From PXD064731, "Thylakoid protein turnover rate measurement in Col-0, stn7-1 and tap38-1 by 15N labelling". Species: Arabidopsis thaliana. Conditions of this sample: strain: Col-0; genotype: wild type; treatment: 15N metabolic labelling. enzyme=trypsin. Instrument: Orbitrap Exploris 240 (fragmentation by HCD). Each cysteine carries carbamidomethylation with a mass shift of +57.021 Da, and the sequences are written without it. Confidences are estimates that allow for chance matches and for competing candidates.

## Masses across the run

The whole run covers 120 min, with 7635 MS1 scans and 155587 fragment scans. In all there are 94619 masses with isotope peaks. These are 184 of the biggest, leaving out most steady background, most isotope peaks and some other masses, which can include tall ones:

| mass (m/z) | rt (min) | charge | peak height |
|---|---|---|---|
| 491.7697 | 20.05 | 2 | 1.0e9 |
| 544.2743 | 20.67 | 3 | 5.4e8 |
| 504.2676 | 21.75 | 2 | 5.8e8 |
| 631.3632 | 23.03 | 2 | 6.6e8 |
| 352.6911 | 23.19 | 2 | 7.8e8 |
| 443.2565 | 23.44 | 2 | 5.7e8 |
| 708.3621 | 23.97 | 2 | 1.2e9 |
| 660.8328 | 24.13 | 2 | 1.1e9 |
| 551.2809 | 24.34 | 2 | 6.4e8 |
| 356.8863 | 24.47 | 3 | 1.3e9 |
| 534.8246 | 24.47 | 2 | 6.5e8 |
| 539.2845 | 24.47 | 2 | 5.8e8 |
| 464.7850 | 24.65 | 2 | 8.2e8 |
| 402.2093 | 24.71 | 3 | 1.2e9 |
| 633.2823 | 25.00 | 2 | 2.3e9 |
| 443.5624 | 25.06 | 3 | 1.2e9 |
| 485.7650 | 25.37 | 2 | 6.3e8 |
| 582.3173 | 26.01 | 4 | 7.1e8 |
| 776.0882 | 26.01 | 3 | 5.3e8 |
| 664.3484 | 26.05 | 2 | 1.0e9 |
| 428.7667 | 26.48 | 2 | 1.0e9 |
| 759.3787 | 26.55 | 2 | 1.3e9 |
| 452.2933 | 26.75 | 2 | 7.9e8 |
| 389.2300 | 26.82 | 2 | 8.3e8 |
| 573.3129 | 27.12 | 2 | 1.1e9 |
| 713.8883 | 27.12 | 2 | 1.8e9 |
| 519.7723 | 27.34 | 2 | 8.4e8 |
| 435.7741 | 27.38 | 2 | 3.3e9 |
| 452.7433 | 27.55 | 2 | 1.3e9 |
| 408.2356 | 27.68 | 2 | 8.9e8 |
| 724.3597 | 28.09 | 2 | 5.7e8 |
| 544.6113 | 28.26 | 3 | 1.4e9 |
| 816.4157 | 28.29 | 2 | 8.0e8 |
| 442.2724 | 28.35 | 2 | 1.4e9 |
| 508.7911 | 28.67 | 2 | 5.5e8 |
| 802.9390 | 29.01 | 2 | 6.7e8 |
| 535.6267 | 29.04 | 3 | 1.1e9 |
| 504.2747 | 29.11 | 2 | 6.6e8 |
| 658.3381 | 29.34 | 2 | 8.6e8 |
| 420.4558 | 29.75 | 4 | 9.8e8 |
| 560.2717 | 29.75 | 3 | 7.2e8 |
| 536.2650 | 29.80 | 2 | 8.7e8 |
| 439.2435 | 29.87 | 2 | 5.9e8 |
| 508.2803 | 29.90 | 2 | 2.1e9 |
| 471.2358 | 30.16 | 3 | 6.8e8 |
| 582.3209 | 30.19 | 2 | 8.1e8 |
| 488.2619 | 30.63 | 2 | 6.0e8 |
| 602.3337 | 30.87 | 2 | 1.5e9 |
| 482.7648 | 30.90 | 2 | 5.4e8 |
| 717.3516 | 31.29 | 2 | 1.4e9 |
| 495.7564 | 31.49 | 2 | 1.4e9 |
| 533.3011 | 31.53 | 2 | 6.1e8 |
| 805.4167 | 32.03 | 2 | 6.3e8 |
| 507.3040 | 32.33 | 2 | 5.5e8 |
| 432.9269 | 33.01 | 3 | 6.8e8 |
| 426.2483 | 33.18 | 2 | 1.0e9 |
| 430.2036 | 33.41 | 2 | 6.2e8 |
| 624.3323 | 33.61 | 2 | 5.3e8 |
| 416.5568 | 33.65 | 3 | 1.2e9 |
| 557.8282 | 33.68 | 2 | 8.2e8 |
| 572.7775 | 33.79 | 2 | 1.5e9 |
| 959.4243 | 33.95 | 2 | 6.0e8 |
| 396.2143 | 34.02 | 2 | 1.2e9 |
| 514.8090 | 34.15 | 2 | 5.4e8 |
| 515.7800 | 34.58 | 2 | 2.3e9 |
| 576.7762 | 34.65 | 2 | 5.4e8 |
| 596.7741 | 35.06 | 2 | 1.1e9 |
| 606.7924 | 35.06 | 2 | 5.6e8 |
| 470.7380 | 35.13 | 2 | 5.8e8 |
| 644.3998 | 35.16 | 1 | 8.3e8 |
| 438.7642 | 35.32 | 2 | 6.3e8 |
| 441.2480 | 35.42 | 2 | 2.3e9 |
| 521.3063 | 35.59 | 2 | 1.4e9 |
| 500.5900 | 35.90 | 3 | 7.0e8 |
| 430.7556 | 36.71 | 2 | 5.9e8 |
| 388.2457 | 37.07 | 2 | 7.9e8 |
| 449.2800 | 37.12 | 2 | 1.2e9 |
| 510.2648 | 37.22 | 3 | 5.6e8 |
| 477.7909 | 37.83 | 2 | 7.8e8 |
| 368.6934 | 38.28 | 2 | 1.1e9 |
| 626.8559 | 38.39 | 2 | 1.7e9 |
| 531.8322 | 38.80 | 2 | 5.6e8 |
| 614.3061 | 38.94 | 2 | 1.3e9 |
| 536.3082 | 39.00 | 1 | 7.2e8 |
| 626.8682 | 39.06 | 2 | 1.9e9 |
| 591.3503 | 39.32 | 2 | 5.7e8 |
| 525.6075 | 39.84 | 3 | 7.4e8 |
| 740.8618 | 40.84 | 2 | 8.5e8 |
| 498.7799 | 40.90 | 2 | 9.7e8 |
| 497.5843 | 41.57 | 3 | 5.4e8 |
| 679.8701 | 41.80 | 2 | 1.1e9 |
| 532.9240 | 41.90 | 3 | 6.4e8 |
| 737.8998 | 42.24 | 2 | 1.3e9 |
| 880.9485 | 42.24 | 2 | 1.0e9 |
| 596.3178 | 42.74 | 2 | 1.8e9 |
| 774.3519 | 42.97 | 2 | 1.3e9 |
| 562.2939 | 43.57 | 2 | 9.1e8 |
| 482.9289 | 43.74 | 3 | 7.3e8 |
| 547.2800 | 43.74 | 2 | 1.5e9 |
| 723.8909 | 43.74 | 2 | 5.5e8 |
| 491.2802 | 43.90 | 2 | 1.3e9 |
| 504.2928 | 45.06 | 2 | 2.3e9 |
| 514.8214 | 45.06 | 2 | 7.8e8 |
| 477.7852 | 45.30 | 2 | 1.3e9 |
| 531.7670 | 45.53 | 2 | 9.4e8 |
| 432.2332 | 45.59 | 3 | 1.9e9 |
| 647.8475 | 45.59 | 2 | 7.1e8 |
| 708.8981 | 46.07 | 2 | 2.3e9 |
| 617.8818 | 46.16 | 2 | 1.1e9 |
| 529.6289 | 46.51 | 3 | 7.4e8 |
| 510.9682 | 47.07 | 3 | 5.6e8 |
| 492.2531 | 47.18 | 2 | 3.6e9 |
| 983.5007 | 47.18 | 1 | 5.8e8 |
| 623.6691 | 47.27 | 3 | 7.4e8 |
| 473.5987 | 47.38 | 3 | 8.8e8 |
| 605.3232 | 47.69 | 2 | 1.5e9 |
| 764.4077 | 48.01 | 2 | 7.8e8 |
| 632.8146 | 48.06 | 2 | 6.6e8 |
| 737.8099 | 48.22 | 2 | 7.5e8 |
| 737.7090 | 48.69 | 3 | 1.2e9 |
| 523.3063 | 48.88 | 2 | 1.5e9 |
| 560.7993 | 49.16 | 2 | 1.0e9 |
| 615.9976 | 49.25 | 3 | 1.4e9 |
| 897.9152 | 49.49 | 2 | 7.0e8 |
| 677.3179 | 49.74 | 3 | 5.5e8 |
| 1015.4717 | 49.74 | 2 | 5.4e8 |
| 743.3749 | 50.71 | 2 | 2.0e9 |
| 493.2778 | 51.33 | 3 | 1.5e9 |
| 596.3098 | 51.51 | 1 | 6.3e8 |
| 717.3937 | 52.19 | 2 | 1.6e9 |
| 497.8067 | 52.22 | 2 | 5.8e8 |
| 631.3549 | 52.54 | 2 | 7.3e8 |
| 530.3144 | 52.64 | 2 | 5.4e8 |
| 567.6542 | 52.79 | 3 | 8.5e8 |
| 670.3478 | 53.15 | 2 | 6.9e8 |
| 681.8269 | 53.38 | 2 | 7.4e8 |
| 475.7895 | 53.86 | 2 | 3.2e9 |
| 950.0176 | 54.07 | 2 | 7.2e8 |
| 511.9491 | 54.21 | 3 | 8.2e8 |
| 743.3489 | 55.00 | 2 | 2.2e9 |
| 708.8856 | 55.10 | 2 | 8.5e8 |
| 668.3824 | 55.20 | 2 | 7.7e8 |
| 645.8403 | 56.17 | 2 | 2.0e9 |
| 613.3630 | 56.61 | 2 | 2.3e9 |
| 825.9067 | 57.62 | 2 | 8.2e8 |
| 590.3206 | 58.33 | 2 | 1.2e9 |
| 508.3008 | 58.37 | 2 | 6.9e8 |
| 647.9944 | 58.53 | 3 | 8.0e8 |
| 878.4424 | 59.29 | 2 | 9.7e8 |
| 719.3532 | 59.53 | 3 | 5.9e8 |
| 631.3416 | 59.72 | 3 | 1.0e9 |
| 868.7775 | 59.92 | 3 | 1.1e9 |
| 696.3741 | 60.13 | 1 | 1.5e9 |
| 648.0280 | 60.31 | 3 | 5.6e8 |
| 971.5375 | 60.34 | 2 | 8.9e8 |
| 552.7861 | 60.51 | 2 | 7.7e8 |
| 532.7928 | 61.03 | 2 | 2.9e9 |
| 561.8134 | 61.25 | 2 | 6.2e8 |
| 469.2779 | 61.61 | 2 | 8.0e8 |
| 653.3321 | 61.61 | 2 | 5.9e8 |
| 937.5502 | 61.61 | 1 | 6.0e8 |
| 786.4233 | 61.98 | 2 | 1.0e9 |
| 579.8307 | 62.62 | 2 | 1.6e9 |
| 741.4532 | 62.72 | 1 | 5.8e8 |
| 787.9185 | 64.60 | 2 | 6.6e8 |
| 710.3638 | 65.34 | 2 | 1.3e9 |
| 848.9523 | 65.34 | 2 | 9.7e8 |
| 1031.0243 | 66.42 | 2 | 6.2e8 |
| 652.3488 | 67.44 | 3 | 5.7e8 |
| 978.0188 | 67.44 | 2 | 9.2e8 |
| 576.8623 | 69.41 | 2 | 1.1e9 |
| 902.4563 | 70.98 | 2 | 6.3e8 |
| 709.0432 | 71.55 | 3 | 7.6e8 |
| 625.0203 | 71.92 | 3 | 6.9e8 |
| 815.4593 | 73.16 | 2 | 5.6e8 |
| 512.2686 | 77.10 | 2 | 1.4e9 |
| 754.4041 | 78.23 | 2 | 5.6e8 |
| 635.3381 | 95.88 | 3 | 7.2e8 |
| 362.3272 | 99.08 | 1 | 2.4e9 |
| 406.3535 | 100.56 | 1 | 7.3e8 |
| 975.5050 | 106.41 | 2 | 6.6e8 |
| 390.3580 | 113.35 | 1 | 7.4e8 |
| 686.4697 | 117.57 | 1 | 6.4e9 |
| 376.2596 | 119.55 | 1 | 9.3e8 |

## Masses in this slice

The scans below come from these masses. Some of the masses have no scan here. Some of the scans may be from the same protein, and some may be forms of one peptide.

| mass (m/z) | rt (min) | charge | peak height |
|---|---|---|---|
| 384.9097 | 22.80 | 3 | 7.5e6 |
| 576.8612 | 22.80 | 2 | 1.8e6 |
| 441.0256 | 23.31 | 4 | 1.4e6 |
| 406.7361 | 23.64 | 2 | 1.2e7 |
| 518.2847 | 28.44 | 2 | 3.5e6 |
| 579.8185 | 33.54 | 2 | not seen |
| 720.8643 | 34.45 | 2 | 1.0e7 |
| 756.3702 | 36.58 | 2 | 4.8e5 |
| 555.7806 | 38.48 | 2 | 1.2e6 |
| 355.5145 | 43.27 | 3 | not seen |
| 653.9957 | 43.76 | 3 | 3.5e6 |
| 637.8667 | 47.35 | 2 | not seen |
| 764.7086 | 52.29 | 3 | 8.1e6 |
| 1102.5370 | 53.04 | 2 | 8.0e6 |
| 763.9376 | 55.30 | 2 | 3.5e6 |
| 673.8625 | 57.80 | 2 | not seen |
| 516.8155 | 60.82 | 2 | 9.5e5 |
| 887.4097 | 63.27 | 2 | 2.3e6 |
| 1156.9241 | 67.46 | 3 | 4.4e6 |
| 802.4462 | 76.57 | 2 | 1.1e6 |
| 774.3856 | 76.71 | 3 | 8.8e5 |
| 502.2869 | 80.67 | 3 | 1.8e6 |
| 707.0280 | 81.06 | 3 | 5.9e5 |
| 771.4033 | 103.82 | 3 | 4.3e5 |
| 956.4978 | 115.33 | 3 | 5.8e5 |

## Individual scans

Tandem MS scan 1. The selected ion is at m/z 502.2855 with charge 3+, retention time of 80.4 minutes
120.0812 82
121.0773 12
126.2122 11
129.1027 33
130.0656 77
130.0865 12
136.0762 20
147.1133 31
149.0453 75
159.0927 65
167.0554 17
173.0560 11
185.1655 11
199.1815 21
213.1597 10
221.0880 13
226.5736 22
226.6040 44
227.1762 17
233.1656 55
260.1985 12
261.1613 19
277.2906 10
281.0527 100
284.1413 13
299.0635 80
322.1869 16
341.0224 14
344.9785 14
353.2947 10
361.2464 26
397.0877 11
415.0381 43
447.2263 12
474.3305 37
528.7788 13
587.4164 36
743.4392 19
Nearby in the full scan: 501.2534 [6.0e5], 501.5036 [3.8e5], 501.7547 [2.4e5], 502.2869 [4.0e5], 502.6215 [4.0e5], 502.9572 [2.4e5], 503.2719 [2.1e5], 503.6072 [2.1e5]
Matched peaks:
* 147.11 = y1 +K
* 260.20 = y2 +L
* 361.25 = y3 +T
* 474.33 = y4 +I
* 587.42 = y5 +I
* 261.16 = b2 +FI
* 447.23 = b4 +GE
* 129.10 = y1-H2O
* 130.09 = y1-NH3
* 233.17 = a2
* 120.08 = Imm-F
* 159.09 = Imm-W
Possible sequences: {"FIGEWGDIIITLK": "confident"}
From: F14L17.11 protein (F14L17.11, Q9M9S8)

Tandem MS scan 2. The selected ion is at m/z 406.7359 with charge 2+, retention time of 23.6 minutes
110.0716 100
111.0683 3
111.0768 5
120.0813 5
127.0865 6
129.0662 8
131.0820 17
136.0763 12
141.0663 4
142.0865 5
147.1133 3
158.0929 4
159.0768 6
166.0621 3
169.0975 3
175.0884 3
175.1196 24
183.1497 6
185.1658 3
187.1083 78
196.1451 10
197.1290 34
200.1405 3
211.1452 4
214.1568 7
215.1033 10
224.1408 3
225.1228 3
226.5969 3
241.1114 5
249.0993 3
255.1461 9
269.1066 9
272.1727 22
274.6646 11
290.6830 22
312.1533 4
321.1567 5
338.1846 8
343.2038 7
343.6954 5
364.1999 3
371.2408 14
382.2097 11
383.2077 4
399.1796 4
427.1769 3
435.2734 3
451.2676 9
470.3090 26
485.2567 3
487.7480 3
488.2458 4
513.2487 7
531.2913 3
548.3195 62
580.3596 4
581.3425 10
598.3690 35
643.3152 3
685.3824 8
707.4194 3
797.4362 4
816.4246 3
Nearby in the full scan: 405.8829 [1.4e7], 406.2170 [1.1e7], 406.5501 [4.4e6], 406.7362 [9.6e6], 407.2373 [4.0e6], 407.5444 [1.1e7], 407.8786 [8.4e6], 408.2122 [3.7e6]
Matched peaks:
* 175.12 = y1 +R
* 272.17 = y2 +P
* 371.24 = y3 +V
* 470.31 = y4 +V
* 598.37 = y5 +Q
* 215.10 = b2 +DV
* 158.09 = y1-NH3
* 255.15 = y2-NH3
* 581.34 = y5-NH3
* 187.11 = a2
Possible sequences: {"DVQVVPR": "confident"}
From: F14L17.11 protein (F14L17.11, Q9M9S8)
Probably co-isolated: QLSAMHPIYR (3+), giving y2 338.18, y3 451.27, y4 548.32, y5 685.38, y6 816.42

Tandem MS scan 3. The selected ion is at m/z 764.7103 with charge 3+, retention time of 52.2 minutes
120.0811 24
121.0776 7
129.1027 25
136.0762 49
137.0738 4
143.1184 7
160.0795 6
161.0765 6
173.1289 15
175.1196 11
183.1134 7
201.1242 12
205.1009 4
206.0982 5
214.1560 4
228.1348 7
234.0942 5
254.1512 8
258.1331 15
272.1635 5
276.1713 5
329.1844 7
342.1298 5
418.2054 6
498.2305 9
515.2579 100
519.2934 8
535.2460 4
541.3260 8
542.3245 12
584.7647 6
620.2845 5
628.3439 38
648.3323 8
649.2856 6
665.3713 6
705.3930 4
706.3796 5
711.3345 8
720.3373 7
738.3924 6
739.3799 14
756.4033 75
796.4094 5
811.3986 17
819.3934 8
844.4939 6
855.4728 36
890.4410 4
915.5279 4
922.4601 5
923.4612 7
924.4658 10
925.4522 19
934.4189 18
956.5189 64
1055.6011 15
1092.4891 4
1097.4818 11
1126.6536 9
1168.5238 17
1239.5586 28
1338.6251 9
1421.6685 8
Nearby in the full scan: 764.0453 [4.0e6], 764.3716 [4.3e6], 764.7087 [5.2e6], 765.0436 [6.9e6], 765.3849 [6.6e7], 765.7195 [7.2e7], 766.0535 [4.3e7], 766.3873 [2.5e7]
Matched peaks: no ion series assigned
Possible sequences: unassigned

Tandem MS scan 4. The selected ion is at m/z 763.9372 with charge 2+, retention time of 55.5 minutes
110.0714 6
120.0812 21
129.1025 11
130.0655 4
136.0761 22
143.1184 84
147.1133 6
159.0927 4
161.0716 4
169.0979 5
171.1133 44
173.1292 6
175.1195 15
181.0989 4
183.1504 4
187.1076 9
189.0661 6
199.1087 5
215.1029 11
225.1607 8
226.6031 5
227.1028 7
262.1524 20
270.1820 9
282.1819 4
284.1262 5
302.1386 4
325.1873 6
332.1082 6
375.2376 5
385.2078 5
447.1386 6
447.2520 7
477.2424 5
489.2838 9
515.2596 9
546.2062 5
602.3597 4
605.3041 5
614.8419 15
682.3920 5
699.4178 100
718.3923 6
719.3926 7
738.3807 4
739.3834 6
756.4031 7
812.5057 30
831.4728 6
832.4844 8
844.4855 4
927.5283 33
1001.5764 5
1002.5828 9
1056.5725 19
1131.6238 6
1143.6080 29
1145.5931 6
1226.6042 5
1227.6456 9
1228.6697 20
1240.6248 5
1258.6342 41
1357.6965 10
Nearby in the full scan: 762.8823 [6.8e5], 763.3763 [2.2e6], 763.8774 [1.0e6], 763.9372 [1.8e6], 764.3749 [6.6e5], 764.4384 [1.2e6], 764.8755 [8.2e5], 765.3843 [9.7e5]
Matched peaks:
* 175.12 = y1 +R
* 262.15 = y2 +S
* 477.24 = y4 +SQ
* 605.30 = y5 +Q
* 718.39 = y6 +L
* 831.47 = y7 +L
* 1001.58 = y9 +GL
* 187.11 = b2 +VS
* 927.53 = y8-NH3
* 169.10 = b2-H2O
* 282.18 = b3-H2O
Possible sequences: {"VSLPEGLLLQSQSR": "confident"}
From: Phospholipase A1-IIdelta (At2g42690, Q9SJI7)
Probably co-isolated: GIVDSEDLPLNISR (2+), giving b2 171.11, b3 270.18, y3 375.24, b4 385.21, y5 602.36, y6 699.42, y7 812.51, y9 1056.57, y10 1143.61, y11 1258.63, y12 1357.70

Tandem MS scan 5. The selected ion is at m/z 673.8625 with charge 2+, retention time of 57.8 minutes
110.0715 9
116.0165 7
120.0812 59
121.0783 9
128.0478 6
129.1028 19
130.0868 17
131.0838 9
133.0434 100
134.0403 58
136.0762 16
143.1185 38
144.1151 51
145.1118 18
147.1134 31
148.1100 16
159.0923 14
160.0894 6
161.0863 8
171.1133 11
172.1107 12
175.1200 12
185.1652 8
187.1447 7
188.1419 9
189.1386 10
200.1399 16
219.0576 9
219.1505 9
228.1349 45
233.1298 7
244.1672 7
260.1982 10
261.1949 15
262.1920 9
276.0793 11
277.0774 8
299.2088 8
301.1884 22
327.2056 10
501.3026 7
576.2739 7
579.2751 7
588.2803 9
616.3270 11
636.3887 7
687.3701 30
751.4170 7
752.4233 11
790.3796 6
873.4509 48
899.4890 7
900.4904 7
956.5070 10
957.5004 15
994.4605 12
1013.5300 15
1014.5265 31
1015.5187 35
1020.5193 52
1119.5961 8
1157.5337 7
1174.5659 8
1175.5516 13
Matched peaks:
* 147.11 = y1 +K
* 244.17 = y2 +P
* 301.19 = y3 +G
* 501.30 = y5 +TV
* 616.33 = y6 +D
* 687.37 = y7 +A
* 873.45 = y8 +W
* 1020.52 = y9 +F
* 1119.60 = y10 +V
* 228.13 = b3 +GGI
* 327.21 = b4 +V
* 129.10 = y1-H2O
* 130.09 = y1-NH3
* 200.14 = a3
* 299.21 = a4
* 120.08 = Imm-F
* 159.09 = Imm-W
Possible sequences: {"GGIVFWADTVGPK": "confident"}
From: Peroxisomal fatty acid beta-oxidation multifunctional protein AIM1 (AIM1, Q9ZPI6)

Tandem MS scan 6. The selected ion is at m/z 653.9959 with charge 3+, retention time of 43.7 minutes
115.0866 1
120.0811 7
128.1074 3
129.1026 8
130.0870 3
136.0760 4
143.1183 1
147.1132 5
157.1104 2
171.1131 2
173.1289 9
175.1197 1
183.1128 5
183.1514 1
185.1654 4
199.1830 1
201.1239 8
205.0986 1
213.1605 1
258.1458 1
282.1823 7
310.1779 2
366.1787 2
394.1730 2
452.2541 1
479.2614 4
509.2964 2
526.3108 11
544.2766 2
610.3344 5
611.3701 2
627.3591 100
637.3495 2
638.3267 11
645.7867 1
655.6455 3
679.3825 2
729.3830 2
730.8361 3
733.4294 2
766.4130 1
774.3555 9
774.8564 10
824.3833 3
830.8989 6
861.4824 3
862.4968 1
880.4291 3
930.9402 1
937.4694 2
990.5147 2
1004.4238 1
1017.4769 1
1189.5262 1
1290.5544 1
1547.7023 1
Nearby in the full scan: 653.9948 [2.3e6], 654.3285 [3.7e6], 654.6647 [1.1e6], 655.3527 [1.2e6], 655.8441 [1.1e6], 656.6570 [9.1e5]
Matched peaks:
* 147.11 = y1 +K
* 310.18 = y2 +Y
* 544.28 = y4 +FS
* 1017.48 = y8
* 1189.53 = y10 +GD
* 1290.55 = y11 +T
* 645.79 = y11^2
* 730.84 = y13^2 +GL
* 1547.70 = y14 +S
* 774.36 = y14^2
* 830.90 = y15^2 +I
* 880.43 = y16^2 +V
* 930.94 = y17^2 +T
* 201.12 = b2 +VT
* 129.10 = y1-H2O
* 130.09 = y1-NH3
* 183.11 = b2-H2O
* 282.18 = b3-H2O
* 173.13 = a2
* 258.15 = int ISG
* 120.08 = Imm-F
* 136.08 = Imm-Y
* 774.86 = y14^2 iso1
Possible sequences: {"VTVISGLTGDDRSDFSYK": "confident"}
From: F14L17.11 protein (F14L17.11, Q9M9S8)

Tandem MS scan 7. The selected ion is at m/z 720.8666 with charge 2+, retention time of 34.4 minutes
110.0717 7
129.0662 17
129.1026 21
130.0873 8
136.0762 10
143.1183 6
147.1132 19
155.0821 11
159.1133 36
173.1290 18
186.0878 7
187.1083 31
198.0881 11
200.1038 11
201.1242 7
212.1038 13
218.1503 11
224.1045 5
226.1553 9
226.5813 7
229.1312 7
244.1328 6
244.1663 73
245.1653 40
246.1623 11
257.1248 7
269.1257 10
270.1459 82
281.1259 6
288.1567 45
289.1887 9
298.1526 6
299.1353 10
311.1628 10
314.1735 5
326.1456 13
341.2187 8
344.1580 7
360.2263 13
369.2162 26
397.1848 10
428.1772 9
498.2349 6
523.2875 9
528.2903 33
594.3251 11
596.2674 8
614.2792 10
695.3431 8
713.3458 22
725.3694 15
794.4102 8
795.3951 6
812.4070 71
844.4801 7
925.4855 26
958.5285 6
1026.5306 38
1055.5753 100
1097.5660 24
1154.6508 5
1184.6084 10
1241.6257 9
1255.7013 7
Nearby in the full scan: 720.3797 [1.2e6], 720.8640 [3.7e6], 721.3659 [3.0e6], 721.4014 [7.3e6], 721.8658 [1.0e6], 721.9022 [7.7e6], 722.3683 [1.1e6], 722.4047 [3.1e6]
Matched peaks:
* 147.11 = y1 +K
* 218.15 = y2 +A
* 289.19 = y3 +A
* 360.23 = y4 +A
* 523.29 = y5 +Y
* 594.33 = y6 +A
* 725.37 = y7 +M
* 812.41 = y8 +S
* 925.49 = y9 +L
* 1026.53 = y10 +T
* 1097.57 = y11 +A
* 1184.61 = y12 +S
* 1241.63 = y13 +G
* 129.07 = b2 +AG
* 200.10 = b3 +A
* 257.12 = b4 +G
* 344.16 = b5 +S
* 129.10 = y1-H2O
* 130.09 = y1-NH3
* 201.12 = y2-NH3
* 326.15 = b5-H2O
* 397.18 = b6-H2O
* 498.23 = b7-H2O
* 229.13 = a4
* 186.09 = int GAG
* 136.08 = Imm-Y
Possible sequences: {"AGAGSATLSMAYAAAK": "confident"}
From: Malate dehydrogenase 2, peroxisomal (PMDH2, Q9ZP05)
Probably co-isolated: SVTVPNSESVVVPK (2+), giving b2 187.11, y2 244.17, b3 288.16, y8 844.48, y9 958.53, y10 1055.58, y11 1154.65, y12 1255.70

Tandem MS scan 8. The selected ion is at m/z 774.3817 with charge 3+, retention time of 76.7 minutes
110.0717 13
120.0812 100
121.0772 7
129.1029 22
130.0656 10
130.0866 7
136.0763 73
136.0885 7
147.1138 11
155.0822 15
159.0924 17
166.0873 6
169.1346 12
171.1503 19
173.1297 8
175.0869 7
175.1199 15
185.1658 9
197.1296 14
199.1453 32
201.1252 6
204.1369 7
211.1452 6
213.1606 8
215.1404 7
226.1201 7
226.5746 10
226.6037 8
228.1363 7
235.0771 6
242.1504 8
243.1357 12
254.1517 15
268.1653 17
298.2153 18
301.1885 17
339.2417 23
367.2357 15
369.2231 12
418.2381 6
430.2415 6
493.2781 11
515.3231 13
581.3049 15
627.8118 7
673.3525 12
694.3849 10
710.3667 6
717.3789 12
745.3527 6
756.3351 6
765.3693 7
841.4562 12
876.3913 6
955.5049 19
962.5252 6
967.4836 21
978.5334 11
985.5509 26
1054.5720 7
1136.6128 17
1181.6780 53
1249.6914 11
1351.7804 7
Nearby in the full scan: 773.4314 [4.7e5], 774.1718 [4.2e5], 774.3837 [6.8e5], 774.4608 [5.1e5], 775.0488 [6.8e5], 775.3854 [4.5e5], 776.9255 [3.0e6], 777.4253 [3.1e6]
Matched peaks:
* 175.12 = y1 +R
* 418.24 = y4 +ATA
* 581.30 = y5 +Y
* 694.38 = y6 +L
* 841.46 = y7 +F
* 955.50 = y8 +N
* 1054.57 = y9 +V
* 876.39 = b8
* 1136.61 = y10-NH3
* 120.08 = Imm-F
* 136.08 = Imm-Y
Possible sequences: {"VM[Oxidation]LENASDYEVVNFLYATAR": "probable"}
From: Phospholipase A1-IIdelta (At2g42690, Q9SJI7)
Probably co-isolated: VPGLPVPIENMILR (2+), giving b2 197.13, b3 254.15, b4 367.24, y8 985.55, y10 1181.68, y12 1351.78

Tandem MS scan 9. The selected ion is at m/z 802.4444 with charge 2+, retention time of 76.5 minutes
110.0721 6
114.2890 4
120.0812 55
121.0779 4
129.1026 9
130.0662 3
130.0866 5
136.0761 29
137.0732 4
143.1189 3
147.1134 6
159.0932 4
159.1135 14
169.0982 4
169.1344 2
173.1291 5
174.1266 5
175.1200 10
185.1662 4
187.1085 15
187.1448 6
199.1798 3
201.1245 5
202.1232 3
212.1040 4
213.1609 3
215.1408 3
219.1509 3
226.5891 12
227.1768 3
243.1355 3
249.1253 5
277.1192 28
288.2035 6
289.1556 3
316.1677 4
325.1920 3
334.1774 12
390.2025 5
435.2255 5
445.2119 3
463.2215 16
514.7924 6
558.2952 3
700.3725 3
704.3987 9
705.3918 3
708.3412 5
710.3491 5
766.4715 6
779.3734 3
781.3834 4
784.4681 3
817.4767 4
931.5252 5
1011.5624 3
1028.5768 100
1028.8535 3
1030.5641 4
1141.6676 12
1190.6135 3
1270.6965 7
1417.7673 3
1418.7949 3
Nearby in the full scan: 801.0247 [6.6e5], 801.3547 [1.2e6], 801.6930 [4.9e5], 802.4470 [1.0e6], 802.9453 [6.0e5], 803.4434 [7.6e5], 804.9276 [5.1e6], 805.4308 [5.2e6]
Matched peaks:
* 175.12 = y1 +R
* 288.20 = y2 +I
* 704.40 = y6
* 817.48 = y7 +L
* 931.53 = y8 +N
* 1028.58 = y9 +P
* 514.79 = y9^2
* 1141.67 = y10 +L
* 1270.70 = y11 +E
* 1417.77 = y12 +F
* 187.11 = b2 +SV
* 334.18 = b3 +F
* 463.22 = b4 +E
* 1011.56 = y9-NH3
* 169.10 = b2-H2O
* 316.17 = b3-H2O
* 445.21 = b4-H2O
* 558.30 = b5-H2O
* 159.11 = a2
* 435.23 = a4
* 173.13 = int LS-CO
* 201.12 = int LS
* 212.10 = int PN
* 215.14 = int EL-CO
* 243.14 = int EL
* 249.13 = int FE-CO
* 277.12 = int FE
* 390.20 = int FEL
* 120.08 = Imm-F
Possible sequences: {"SVFELPNLSSLEIR": "confident"}
From: UDP-glycosyltransferase 75B1 (UGT75B1, Q9LR44)

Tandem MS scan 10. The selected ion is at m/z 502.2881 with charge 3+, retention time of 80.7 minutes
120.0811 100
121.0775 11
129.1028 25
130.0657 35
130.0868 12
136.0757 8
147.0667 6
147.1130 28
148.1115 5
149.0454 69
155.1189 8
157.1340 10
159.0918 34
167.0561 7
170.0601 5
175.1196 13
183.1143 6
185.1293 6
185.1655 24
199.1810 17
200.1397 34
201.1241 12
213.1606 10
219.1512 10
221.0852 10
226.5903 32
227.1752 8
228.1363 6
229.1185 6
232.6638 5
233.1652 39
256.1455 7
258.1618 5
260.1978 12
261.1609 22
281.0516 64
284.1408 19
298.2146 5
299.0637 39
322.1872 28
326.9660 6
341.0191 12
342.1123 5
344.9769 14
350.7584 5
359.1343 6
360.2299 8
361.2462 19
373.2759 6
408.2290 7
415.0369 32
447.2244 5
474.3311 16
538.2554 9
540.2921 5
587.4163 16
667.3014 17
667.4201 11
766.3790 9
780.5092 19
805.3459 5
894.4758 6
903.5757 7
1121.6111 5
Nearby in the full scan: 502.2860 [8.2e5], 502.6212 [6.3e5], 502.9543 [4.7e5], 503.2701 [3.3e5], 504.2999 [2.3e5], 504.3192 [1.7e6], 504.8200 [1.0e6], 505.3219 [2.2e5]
The same precursor as scan 1 and at about the same time. The peaks in common include scan 1's b2, b4, y1, y2, y3, y4 and y5.
Matched peaks:
* 147.11 = y1 +K
* 260.20 = y2 +L
* 361.25 = y3 +T
* 474.33 = y4 +I
* 587.42 = y5 +I
* 350.76 = y6^2 +I
* 261.16 = b2 +FI
* 447.22 = b4 +GE
* 805.35 = b7 +WGD
* 129.10 = y1-H2O
* 130.09 = y1-NH3
* 233.17 = a2
* 359.13 = int WGD
* 120.08 = Imm-F
* 159.09 = Imm-W
Possible sequences: {"FIGEWGDIIITLK": "confident"}
From: F14L17.11 protein (F14L17.11, Q9M9S8)

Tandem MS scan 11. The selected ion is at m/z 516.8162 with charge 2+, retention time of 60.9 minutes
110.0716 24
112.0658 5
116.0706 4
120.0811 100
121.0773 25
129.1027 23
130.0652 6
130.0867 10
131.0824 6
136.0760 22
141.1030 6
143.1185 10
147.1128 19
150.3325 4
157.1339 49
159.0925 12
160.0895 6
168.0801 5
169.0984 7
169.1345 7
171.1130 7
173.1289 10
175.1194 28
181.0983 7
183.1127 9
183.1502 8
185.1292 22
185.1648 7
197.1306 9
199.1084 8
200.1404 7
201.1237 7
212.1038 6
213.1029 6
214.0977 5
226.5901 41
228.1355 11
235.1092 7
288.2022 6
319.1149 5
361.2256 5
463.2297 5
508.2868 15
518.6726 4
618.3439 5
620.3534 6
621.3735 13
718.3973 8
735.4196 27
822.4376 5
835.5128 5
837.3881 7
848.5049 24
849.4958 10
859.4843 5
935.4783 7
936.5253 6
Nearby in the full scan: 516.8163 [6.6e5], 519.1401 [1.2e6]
Matched peaks:
* 175.12 = y1 +R
* 361.23 = y3 +SV
* 508.29 = y4 +F
* 621.37 = y5 +L
* 735.42 = y6 +N
* 848.50 = y7 +L
* 185.13 = b2 +AL
* 718.40 = y6-NH3
* 157.13 = a2
* 200.14 = int LN-CO
* 228.14 = int LN
* 235.11 = int FS
* 120.08 = Imm-F
Possible sequences: {"ALLNLFSVR": "possible", "ALINLFSVR": "possible"}
The I/L forms fit the peaks equally well.
From: Probable beta-D-xylosidase 7 (BXL7, Q9SGZ5)

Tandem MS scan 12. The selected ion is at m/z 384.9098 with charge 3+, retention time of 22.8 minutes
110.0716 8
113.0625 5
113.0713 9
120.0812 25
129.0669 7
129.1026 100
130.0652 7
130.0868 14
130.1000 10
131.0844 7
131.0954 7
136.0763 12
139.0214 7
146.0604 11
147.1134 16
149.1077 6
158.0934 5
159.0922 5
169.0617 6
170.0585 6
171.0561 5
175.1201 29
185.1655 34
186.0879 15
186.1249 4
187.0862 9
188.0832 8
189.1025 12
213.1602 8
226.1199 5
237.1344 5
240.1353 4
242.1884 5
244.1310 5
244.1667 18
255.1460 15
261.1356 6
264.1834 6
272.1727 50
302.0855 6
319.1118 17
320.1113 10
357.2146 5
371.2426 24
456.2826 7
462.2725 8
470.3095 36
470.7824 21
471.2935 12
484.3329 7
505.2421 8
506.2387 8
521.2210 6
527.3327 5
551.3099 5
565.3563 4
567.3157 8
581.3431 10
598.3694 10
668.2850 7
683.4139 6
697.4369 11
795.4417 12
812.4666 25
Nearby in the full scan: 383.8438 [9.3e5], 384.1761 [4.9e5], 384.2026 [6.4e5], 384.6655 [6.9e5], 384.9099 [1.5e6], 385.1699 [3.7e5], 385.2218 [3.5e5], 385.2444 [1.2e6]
Relative to scan 2, the neutral mass is about 340.25 Da heavier. Shared peaks include scan 2's y1, y2, y3, y4 and y5.
Matched peaks:
* 175.12 = y1 +R
* 272.17 = y2 +P
* 371.24 = y3 +V
* 186.12 = y3^2
* 470.31 = y4 +V
* 598.37 = y5 +Q
* 697.44 = y6 +V
* 812.47 = y7 +D
* 470.78 = y8^2 +K
* 527.33 = y9^2 +I
* 213.16 = b2 +VI
* 456.28 = b4 +KD
* 683.41 = b6 +VQ
* 158.09 = y1-NH3
* 255.15 = y2-NH3
* 581.34 = y5-NH3
* 795.44 = y7-NH3
* 462.27 = y8-NH3^2
* 185.17 = a2
* 242.19 = int IK
* 244.13 = int KD
* 357.21 = int IKD
Possible sequences: {"VIKDVQVVPR": "confident"}
From: F14L17.11 protein (F14L17.11, Q9M9S8)

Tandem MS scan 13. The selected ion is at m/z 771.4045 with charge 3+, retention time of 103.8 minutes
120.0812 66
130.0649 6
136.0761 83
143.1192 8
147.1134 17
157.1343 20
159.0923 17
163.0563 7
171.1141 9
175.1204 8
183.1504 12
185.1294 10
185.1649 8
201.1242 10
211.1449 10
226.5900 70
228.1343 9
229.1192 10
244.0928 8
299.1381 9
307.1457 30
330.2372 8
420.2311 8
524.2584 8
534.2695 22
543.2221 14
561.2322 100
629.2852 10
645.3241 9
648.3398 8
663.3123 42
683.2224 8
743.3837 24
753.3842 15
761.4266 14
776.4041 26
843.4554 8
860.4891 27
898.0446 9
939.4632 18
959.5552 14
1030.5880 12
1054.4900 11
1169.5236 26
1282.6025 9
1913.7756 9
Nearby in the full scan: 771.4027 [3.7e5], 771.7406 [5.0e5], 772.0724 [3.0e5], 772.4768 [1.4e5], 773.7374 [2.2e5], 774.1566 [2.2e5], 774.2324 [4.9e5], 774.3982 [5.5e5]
Matched peaks:
* 147.11 = y1 +K
* 307.15 = y2 +C
* 420.23 = y3 +L
* 534.27 = y4 +N
* 663.31 = y5 +E
* 776.40 = y6 +I
* 939.46 = y7 +Y
* 1054.49 = y8 +D
* 1169.52 = y9 +D
* 1282.60 = y10 +L
* 648.34 = b6
* 761.43 = b7 +L
* 860.49 = b8 +V
* 959.56 = b9 +V
* 1030.59 = b10 +A
* 843.46 = b8-NH3
* 143.12 = int GI-CO
* 157.13 = int AL-CO
* 171.11 = int GI
* 185.13 = int AL
* 201.12 = int LD-CO
* 228.13 = int NL
* 229.12 = int LD
* 244.09 = int EN
* 136.08 = Imm-Y
Possible sequences: {"VGITNYLVVALDDYIENLCK": "confident"}
From: Arabinosyltransferase RRA3 (RRA3, Q9LN62)

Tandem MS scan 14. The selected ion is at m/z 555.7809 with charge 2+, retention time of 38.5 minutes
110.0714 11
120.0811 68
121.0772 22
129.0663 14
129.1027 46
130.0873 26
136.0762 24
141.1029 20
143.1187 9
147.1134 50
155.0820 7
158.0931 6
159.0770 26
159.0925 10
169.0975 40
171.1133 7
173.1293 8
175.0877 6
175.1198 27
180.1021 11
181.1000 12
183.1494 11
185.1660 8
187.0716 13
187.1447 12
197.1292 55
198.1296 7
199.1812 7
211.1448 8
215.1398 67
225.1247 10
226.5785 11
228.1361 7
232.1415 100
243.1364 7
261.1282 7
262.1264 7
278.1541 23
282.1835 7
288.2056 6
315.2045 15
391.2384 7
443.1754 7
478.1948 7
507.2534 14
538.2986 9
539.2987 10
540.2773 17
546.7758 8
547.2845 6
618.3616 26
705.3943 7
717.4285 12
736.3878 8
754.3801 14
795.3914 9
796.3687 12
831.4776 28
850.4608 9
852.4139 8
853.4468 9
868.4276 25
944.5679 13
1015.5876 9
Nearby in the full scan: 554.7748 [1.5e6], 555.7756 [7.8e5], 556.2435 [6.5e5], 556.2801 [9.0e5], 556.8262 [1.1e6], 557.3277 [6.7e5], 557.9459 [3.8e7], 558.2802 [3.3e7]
Matched peaks:
* 147.11 = y1 +K
* 278.15 = y2 +M
* 391.24 = y3 +L
* 754.38 = y6 +SEF
* 868.43 = y7 +N
* 243.14 = b2 +EI
* 129.10 = y1-H2O
* 130.09 = y1-NH3
* 261.13 = y2-NH3
* 225.12 = b2-H2O
* 215.14 = a2
* 546.78 = precursor-H2O^2
* 478.19 = int NSEF
* 120.08 = Imm-F
Possible sequences: {"EINSEFLMK": "confident"}
From: Peroxisomal fatty acid beta-oxidation multifunctional protein AIM1 (AIM1, Q9ZPI6)

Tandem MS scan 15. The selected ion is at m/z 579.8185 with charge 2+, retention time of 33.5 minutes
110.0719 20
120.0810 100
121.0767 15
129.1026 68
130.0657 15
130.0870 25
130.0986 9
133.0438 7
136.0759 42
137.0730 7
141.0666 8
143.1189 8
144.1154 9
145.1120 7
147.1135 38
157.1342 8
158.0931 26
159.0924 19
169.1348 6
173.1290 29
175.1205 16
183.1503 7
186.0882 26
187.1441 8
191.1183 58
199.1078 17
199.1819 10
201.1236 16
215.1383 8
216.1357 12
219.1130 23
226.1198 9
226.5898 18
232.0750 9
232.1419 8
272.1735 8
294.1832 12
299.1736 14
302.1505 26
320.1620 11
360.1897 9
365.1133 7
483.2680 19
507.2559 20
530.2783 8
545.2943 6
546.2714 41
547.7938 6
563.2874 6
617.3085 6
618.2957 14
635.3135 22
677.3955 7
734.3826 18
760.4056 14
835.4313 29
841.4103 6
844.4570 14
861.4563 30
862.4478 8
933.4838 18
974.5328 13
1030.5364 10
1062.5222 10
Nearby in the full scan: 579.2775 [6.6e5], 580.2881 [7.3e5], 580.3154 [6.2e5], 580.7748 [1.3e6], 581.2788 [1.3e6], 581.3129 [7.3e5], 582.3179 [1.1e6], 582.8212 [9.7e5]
Matched peaks:
* 175.12 = y1 +R
* 232.14 = y2 +G
* 844.46 = y8
* 1030.54 = y9 +W
* 158.09 = y1-NH3
* 507.26 = y9-NH3^2
* 159.09 = Imm-W
Possible sequences: {"KWALDIAEGR": "probable"}
From: Peroxisomal fatty acid beta-oxidation multifunctional protein AIM1 (AIM1, Q9ZPI6)

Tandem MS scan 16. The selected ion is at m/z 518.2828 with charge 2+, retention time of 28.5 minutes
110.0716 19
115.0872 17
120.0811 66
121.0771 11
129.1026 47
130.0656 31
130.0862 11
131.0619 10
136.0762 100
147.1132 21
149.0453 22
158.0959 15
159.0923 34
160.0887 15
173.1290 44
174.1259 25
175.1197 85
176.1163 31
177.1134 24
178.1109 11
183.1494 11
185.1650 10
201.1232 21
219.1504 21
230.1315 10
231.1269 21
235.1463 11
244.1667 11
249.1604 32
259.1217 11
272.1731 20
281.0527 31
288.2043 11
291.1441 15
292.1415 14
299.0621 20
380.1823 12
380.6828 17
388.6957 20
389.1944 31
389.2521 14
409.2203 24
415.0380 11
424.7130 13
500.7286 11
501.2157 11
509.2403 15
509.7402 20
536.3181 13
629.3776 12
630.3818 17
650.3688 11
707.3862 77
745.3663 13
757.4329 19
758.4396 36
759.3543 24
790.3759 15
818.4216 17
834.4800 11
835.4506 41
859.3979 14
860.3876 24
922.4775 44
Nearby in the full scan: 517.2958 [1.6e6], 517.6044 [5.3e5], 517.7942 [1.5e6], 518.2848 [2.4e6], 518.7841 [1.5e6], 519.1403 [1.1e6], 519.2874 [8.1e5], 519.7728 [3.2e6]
Matched peaks:
* 175.12 = y1 +R
* 288.20 = y2 +L
* 389.25 = y3 +T
* 536.32 = y4 +F
* 650.37 = y5 +N
* 707.39 = y6 +G
* 835.45 = y7 +Q
* 922.48 = y8 +S
* 201.12 = b2 +LS
* 818.42 = y7-NH3
* 409.22 = y7-H2O^2
* 173.13 = a2
* 120.08 = Imm-F
Possible sequences: {"LSQGNFTLR": "confident"}
From: Signal recognition particle subunit SRP54 3 (SRP-54C, P49967) (or a close relative)

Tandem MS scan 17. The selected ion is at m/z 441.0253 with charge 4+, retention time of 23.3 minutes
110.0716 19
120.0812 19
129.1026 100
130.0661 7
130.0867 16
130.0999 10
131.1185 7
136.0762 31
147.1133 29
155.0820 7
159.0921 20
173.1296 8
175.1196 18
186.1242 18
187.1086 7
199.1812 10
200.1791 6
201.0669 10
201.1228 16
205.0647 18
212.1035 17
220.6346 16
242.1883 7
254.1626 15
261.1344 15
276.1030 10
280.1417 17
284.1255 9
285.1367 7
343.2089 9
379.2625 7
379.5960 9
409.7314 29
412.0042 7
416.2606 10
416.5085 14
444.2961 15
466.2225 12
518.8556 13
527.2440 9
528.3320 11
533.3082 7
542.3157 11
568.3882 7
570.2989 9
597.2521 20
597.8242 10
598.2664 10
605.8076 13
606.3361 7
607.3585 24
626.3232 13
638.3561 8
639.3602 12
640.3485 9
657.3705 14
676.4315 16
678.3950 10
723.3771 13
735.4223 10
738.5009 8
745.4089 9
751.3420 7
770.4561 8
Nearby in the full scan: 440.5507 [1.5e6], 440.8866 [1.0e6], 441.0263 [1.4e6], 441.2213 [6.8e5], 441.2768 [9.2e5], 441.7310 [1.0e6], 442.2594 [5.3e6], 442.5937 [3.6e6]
Matched peaks:
* 147.11 = y1 +K
* 130.10 = y3^3 +IK
* 738.50 = y6 +PRP
* 518.86 = y9^2 +GLK
* 568.39 = y10^2 +V
* 379.26 = y10^3
* 676.43 = y12^2 +TD
* 416.26 = y15^4 +PNV
* 626.32 = b6
* 129.10 = y1-H2O
* 130.09 = y1-NH3
* 678.40 = b13-H2O^2
* 735.42 = b14-NH3^2
* 379.60 = y10^3 iso1
* 416.51 = y15^4 iso1
Possible sequences: {"VPNVTDVGLKPRPIKK": "probable"}
From: Peroxisomal fatty acid beta-oxidation multifunctional protein AIM1 (AIM1, Q9ZPI6)

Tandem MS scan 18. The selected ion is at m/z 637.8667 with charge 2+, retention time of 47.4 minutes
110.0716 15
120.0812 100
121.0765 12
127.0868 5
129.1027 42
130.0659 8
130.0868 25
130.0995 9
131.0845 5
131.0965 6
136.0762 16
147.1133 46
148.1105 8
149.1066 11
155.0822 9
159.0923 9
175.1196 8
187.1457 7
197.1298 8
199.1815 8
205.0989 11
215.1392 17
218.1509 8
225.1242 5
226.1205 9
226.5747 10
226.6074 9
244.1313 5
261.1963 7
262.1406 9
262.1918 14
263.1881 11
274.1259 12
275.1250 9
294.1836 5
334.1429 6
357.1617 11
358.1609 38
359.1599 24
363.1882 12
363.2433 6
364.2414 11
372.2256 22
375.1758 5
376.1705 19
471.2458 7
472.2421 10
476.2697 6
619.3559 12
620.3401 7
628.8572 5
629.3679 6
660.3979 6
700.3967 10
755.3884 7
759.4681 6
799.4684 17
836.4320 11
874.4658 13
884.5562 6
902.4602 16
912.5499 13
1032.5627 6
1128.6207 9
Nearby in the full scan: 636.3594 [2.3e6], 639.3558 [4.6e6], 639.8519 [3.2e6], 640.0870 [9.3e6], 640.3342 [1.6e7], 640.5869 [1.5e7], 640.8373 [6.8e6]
Matched peaks:
* 147.11 = y1 +K
* 262.14 = y2 +D
* 363.19 = y3 +T
* 476.27 = y4 +I
* 700.40 = b5
* 799.47 = b6 +V
* 912.55 = b7 +I
* 1128.62 = b9 +TD
* 129.10 = y1-H2O
* 130.09 = y1-NH3
* 244.13 = y2-H2O
* 884.56 = a7
* 628.86 = precursor-H2O^2
* 120.08 = Imm-F
* 159.09 = Imm-W
Possible sequences: {"RPFLWVITDK": "confident"}
From: UDP-glycosyltransferase 75B1 (UGT75B1, Q9LR44) (or a close relative)

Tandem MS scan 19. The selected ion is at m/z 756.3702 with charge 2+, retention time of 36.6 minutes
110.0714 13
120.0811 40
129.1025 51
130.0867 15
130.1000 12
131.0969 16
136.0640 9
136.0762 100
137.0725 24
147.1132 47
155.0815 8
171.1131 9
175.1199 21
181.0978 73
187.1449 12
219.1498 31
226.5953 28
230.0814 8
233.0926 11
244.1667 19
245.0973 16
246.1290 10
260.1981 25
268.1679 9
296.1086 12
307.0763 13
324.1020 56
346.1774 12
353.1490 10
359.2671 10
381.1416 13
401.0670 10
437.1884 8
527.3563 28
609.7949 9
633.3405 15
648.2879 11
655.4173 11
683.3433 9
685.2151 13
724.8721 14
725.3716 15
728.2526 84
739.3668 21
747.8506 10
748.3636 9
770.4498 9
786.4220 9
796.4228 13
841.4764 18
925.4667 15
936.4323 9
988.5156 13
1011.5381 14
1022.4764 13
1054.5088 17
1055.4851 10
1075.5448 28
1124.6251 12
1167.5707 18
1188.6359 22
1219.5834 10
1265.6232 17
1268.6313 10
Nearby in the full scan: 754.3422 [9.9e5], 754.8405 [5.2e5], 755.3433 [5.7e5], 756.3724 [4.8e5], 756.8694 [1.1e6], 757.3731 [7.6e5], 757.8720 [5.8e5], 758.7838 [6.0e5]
Matched peaks:
* 147.11 = y1 +K
* 260.20 = y2 +L
* 359.27 = y3 +V
* 527.36 = y5 +PA
* 655.42 = y6 +Q
* 770.45 = y7 +D
* 841.48 = y8 +A
* 988.52 = y9 +M[Oxidation]
* 1075.54 = y10 +S
* 1188.64 = y11 +L
* 324.10 = b2 +YC
* 437.19 = b3 +L
* 129.10 = y1-H2O
* 130.09 = y1-NH3
* 296.11 = a2
* 747.85 = precursor-NH3^2
* 268.17 = int PAV
* 136.08 = Imm-Y
Possible sequences: {"YCLSM[Oxidation]ADQPAVLK": "confident"}
From: F14L17.11 protein (F14L17.11, Q9M9S8)

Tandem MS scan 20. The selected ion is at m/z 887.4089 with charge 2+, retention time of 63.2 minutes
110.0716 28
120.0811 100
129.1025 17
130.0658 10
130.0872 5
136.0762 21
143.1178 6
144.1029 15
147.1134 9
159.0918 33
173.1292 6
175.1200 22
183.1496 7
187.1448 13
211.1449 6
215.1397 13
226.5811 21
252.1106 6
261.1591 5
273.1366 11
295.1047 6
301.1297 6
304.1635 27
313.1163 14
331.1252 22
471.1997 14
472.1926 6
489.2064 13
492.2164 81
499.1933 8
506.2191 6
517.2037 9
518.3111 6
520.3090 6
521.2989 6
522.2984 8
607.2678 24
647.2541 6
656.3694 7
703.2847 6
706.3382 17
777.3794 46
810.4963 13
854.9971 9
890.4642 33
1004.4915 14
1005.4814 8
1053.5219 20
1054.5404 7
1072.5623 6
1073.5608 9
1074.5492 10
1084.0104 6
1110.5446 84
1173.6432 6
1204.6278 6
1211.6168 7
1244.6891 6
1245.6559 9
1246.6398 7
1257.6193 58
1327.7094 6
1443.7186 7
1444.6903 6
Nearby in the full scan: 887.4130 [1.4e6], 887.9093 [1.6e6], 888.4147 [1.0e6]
Matched peaks:
* 175.12 = y1 +R
* 304.16 = y2 +E
* 506.22 = y4 +SD
* 607.27 = y5 +T
* 706.34 = y6 +V
* 777.38 = y7 +A
* 890.46 = y8 +I
* 1053.52 = y9 +Y
* 1110.54 = y10 +G
* 1257.62 = y11 +F
* 1443.72 = y12 +W
* 331.13 = b3 +ESN
* 517.20 = b4 +W
* 313.12 = b3-H2O
* 499.19 = b4-H2O
* 647.25 = b5-NH3
* 703.28 = b6-H2O
* 273.14 = int NW-CO
* 301.13 = int NW
* 120.08 = Imm-F
* 136.08 = Imm-Y
* 159.09 = Imm-W
Possible sequences: {"ESNWFGYIAVTSDER": "confident"}
From: Phospholipase A1-IIdelta (At2g42690, Q9SJI7)

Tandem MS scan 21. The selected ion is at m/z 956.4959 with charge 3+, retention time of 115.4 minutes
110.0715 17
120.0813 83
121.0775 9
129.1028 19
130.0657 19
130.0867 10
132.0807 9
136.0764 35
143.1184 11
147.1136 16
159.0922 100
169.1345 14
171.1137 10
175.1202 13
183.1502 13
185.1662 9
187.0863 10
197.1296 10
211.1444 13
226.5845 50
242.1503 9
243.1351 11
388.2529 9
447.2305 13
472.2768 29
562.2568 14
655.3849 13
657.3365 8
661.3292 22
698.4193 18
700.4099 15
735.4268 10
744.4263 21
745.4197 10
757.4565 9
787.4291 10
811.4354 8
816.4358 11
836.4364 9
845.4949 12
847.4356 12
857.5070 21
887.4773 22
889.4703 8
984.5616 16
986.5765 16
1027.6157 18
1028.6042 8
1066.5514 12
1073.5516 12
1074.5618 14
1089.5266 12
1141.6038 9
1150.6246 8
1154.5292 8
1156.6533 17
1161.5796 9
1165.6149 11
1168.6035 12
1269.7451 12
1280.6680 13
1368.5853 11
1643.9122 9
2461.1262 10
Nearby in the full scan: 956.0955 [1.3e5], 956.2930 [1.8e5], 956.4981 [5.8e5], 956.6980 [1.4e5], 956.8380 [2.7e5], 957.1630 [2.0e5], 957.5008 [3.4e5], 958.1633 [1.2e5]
Matched peaks:
* 147.11 = y1 +K
* 388.25 = y3 +QL
* 744.43 = y6 +ENI
* 857.51 = y7 +I
* 1027.62 = y9 +AV
* 1156.65 = y10 +E
* 1269.75 = y11 +I
* 1368.59 = b12
* 130.09 = y1-NH3
* 129.10 = a2
* 120.08 = Imm-F
* 136.08 = Imm-Y
Possible sequences: {"GVLDYTEFNDVDMVIEAVIENIQLK": "probable"}
From: Peroxisomal fatty acid beta-oxidation multifunctional protein AIM1 (AIM1, Q9ZPI6)

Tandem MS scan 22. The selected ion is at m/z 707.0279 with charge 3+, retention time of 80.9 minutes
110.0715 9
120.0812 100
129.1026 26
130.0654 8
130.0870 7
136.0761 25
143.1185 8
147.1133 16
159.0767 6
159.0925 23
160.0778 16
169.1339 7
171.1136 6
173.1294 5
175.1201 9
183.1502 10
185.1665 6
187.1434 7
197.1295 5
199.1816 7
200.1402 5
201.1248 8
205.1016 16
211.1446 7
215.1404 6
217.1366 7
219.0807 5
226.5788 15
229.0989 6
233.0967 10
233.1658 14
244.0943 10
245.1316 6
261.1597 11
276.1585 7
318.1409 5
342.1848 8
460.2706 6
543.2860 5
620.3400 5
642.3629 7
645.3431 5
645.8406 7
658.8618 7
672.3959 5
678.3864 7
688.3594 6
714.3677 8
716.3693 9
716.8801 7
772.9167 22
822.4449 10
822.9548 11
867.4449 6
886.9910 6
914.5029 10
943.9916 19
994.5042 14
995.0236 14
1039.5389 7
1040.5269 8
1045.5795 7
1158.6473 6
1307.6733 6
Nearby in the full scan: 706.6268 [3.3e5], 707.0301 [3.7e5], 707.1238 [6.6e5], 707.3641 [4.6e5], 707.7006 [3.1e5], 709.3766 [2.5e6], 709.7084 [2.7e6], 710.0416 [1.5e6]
Matched peaks:
* 147.11 = y1 +K
* 276.16 = y2 +E
* 460.27 = y4 +AL
* 658.86 = y11^2
* 716.37 = y12^2 +D
* 772.92 = y13^2 +L
* 822.44 = y14^2 +V
* 943.99 = y16^2 +DQ
* 994.50 = y17^2 +T
* 233.10 = b2 +MT
* 129.10 = y1-H2O
* 130.09 = y1-NH3
* 205.10 = a2
Possible sequences: {"MTDQVLDSIREELEALEK": "confident"}
From: Peptide deformylase 1B, chloroplastic/mitochondrial (PDF1B, Q9FUZ2)

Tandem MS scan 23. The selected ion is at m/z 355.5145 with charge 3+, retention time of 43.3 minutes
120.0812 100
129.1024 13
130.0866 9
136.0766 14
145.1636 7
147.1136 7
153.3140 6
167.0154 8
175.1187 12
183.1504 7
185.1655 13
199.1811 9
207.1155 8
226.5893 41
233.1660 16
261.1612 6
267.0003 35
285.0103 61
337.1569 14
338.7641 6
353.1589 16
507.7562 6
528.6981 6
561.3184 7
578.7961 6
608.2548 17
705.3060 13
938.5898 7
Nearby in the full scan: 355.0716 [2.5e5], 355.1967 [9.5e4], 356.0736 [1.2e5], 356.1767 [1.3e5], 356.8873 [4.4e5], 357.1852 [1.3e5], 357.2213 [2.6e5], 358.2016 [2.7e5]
Matched peaks: no ion series assigned
Possible sequences: unknown

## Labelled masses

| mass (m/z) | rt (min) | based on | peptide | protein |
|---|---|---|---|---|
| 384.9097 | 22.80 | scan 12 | VIKDVQVVPR | F14L17.11 |
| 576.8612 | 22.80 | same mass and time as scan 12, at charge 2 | VIKDVQVVPR | F14L17.11 |
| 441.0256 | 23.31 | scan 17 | VPNVTDVGLKPRPIKK | AIM1 |
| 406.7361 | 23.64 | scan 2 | DVQVVPR | F14L17.11 |
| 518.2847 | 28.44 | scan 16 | LSQGNFTLR | SRP-54C (or a close relative) |
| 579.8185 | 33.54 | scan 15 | KWALDIAEGR | AIM1 |
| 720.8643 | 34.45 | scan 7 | AGAGSATLSMAYAAAK | PMDH2 |
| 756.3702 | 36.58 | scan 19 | YCLSM[Oxidation]ADQPAVLK | F14L17.11 |
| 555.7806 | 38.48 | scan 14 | EINSEFLMK | AIM1 |
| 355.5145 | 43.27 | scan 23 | unassigned | - |
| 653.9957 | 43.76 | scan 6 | VTVISGLTGDDRSDFSYK | F14L17.11 |
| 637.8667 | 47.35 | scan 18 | RPFLWVITDK | UGT75B1 (or a close relative) |
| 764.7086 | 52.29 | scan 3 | unassigned | - |
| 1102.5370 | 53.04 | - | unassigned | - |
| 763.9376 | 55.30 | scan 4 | VSLPEGLLLQSQSR | At2g42690 |
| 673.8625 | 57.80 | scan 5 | GGIVFWADTVGPK | AIM1 |
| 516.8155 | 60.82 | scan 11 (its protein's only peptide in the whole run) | ALLNLFSVR (I or L uncertain) | BXL7 (rests on one peptide) |
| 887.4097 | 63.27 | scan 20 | ESNWFGYIAVTSDER | At2g42690 |
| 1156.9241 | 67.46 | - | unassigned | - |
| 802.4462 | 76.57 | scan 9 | SVFELPNLSSLEIR | UGT75B1 |
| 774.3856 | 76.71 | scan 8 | VM[Oxidation]LENASDYEVVNFLYATAR | At2g42690 |
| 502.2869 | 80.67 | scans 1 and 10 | FIGEWGDIIITLK | F14L17.11 |
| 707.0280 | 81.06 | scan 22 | MTDQVLDSIREELEALEK | PDF1B |
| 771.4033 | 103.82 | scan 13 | VGITNYLVVALDDYIENLCK | RRA3 |
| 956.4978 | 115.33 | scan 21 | GVLDYTEFNDVDMVIEAVIENIQLK | AIM1 |

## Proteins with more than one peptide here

- Scans 1, 2, 6, 10, 12 and 19: 5 peptides of F14L17.11 protein (F14L17.11, Q9M9S8). These scans cover residues 353-393 and 412-424 of its 431 residues.
- Scans 4, 8 and 20: 3 peptides of Phospholipase A1-IIdelta (At2g42690, Q9SJI7). These scans cover residues 69-102 and 108-122 of its 412 residues.
- Scans 5, 14, 15, 17 and 21: 5 peptides of Peroxisomal fatty acid beta-oxidation multifunctional protein AIM1 (AIM1, Q9ZPI6). These scans cover residues 196-205, 296-311, 339-347, 379-403 and 666-678 of its 721 residues.
- Scans 9 and 18: 2 peptides of UDP-glycosyltransferase 75B1 (UGT75B1, Q9LR44). These scans cover residues 153-166 and 288-297 of its 469 residues. 1 of the peptides could also come from a close relative.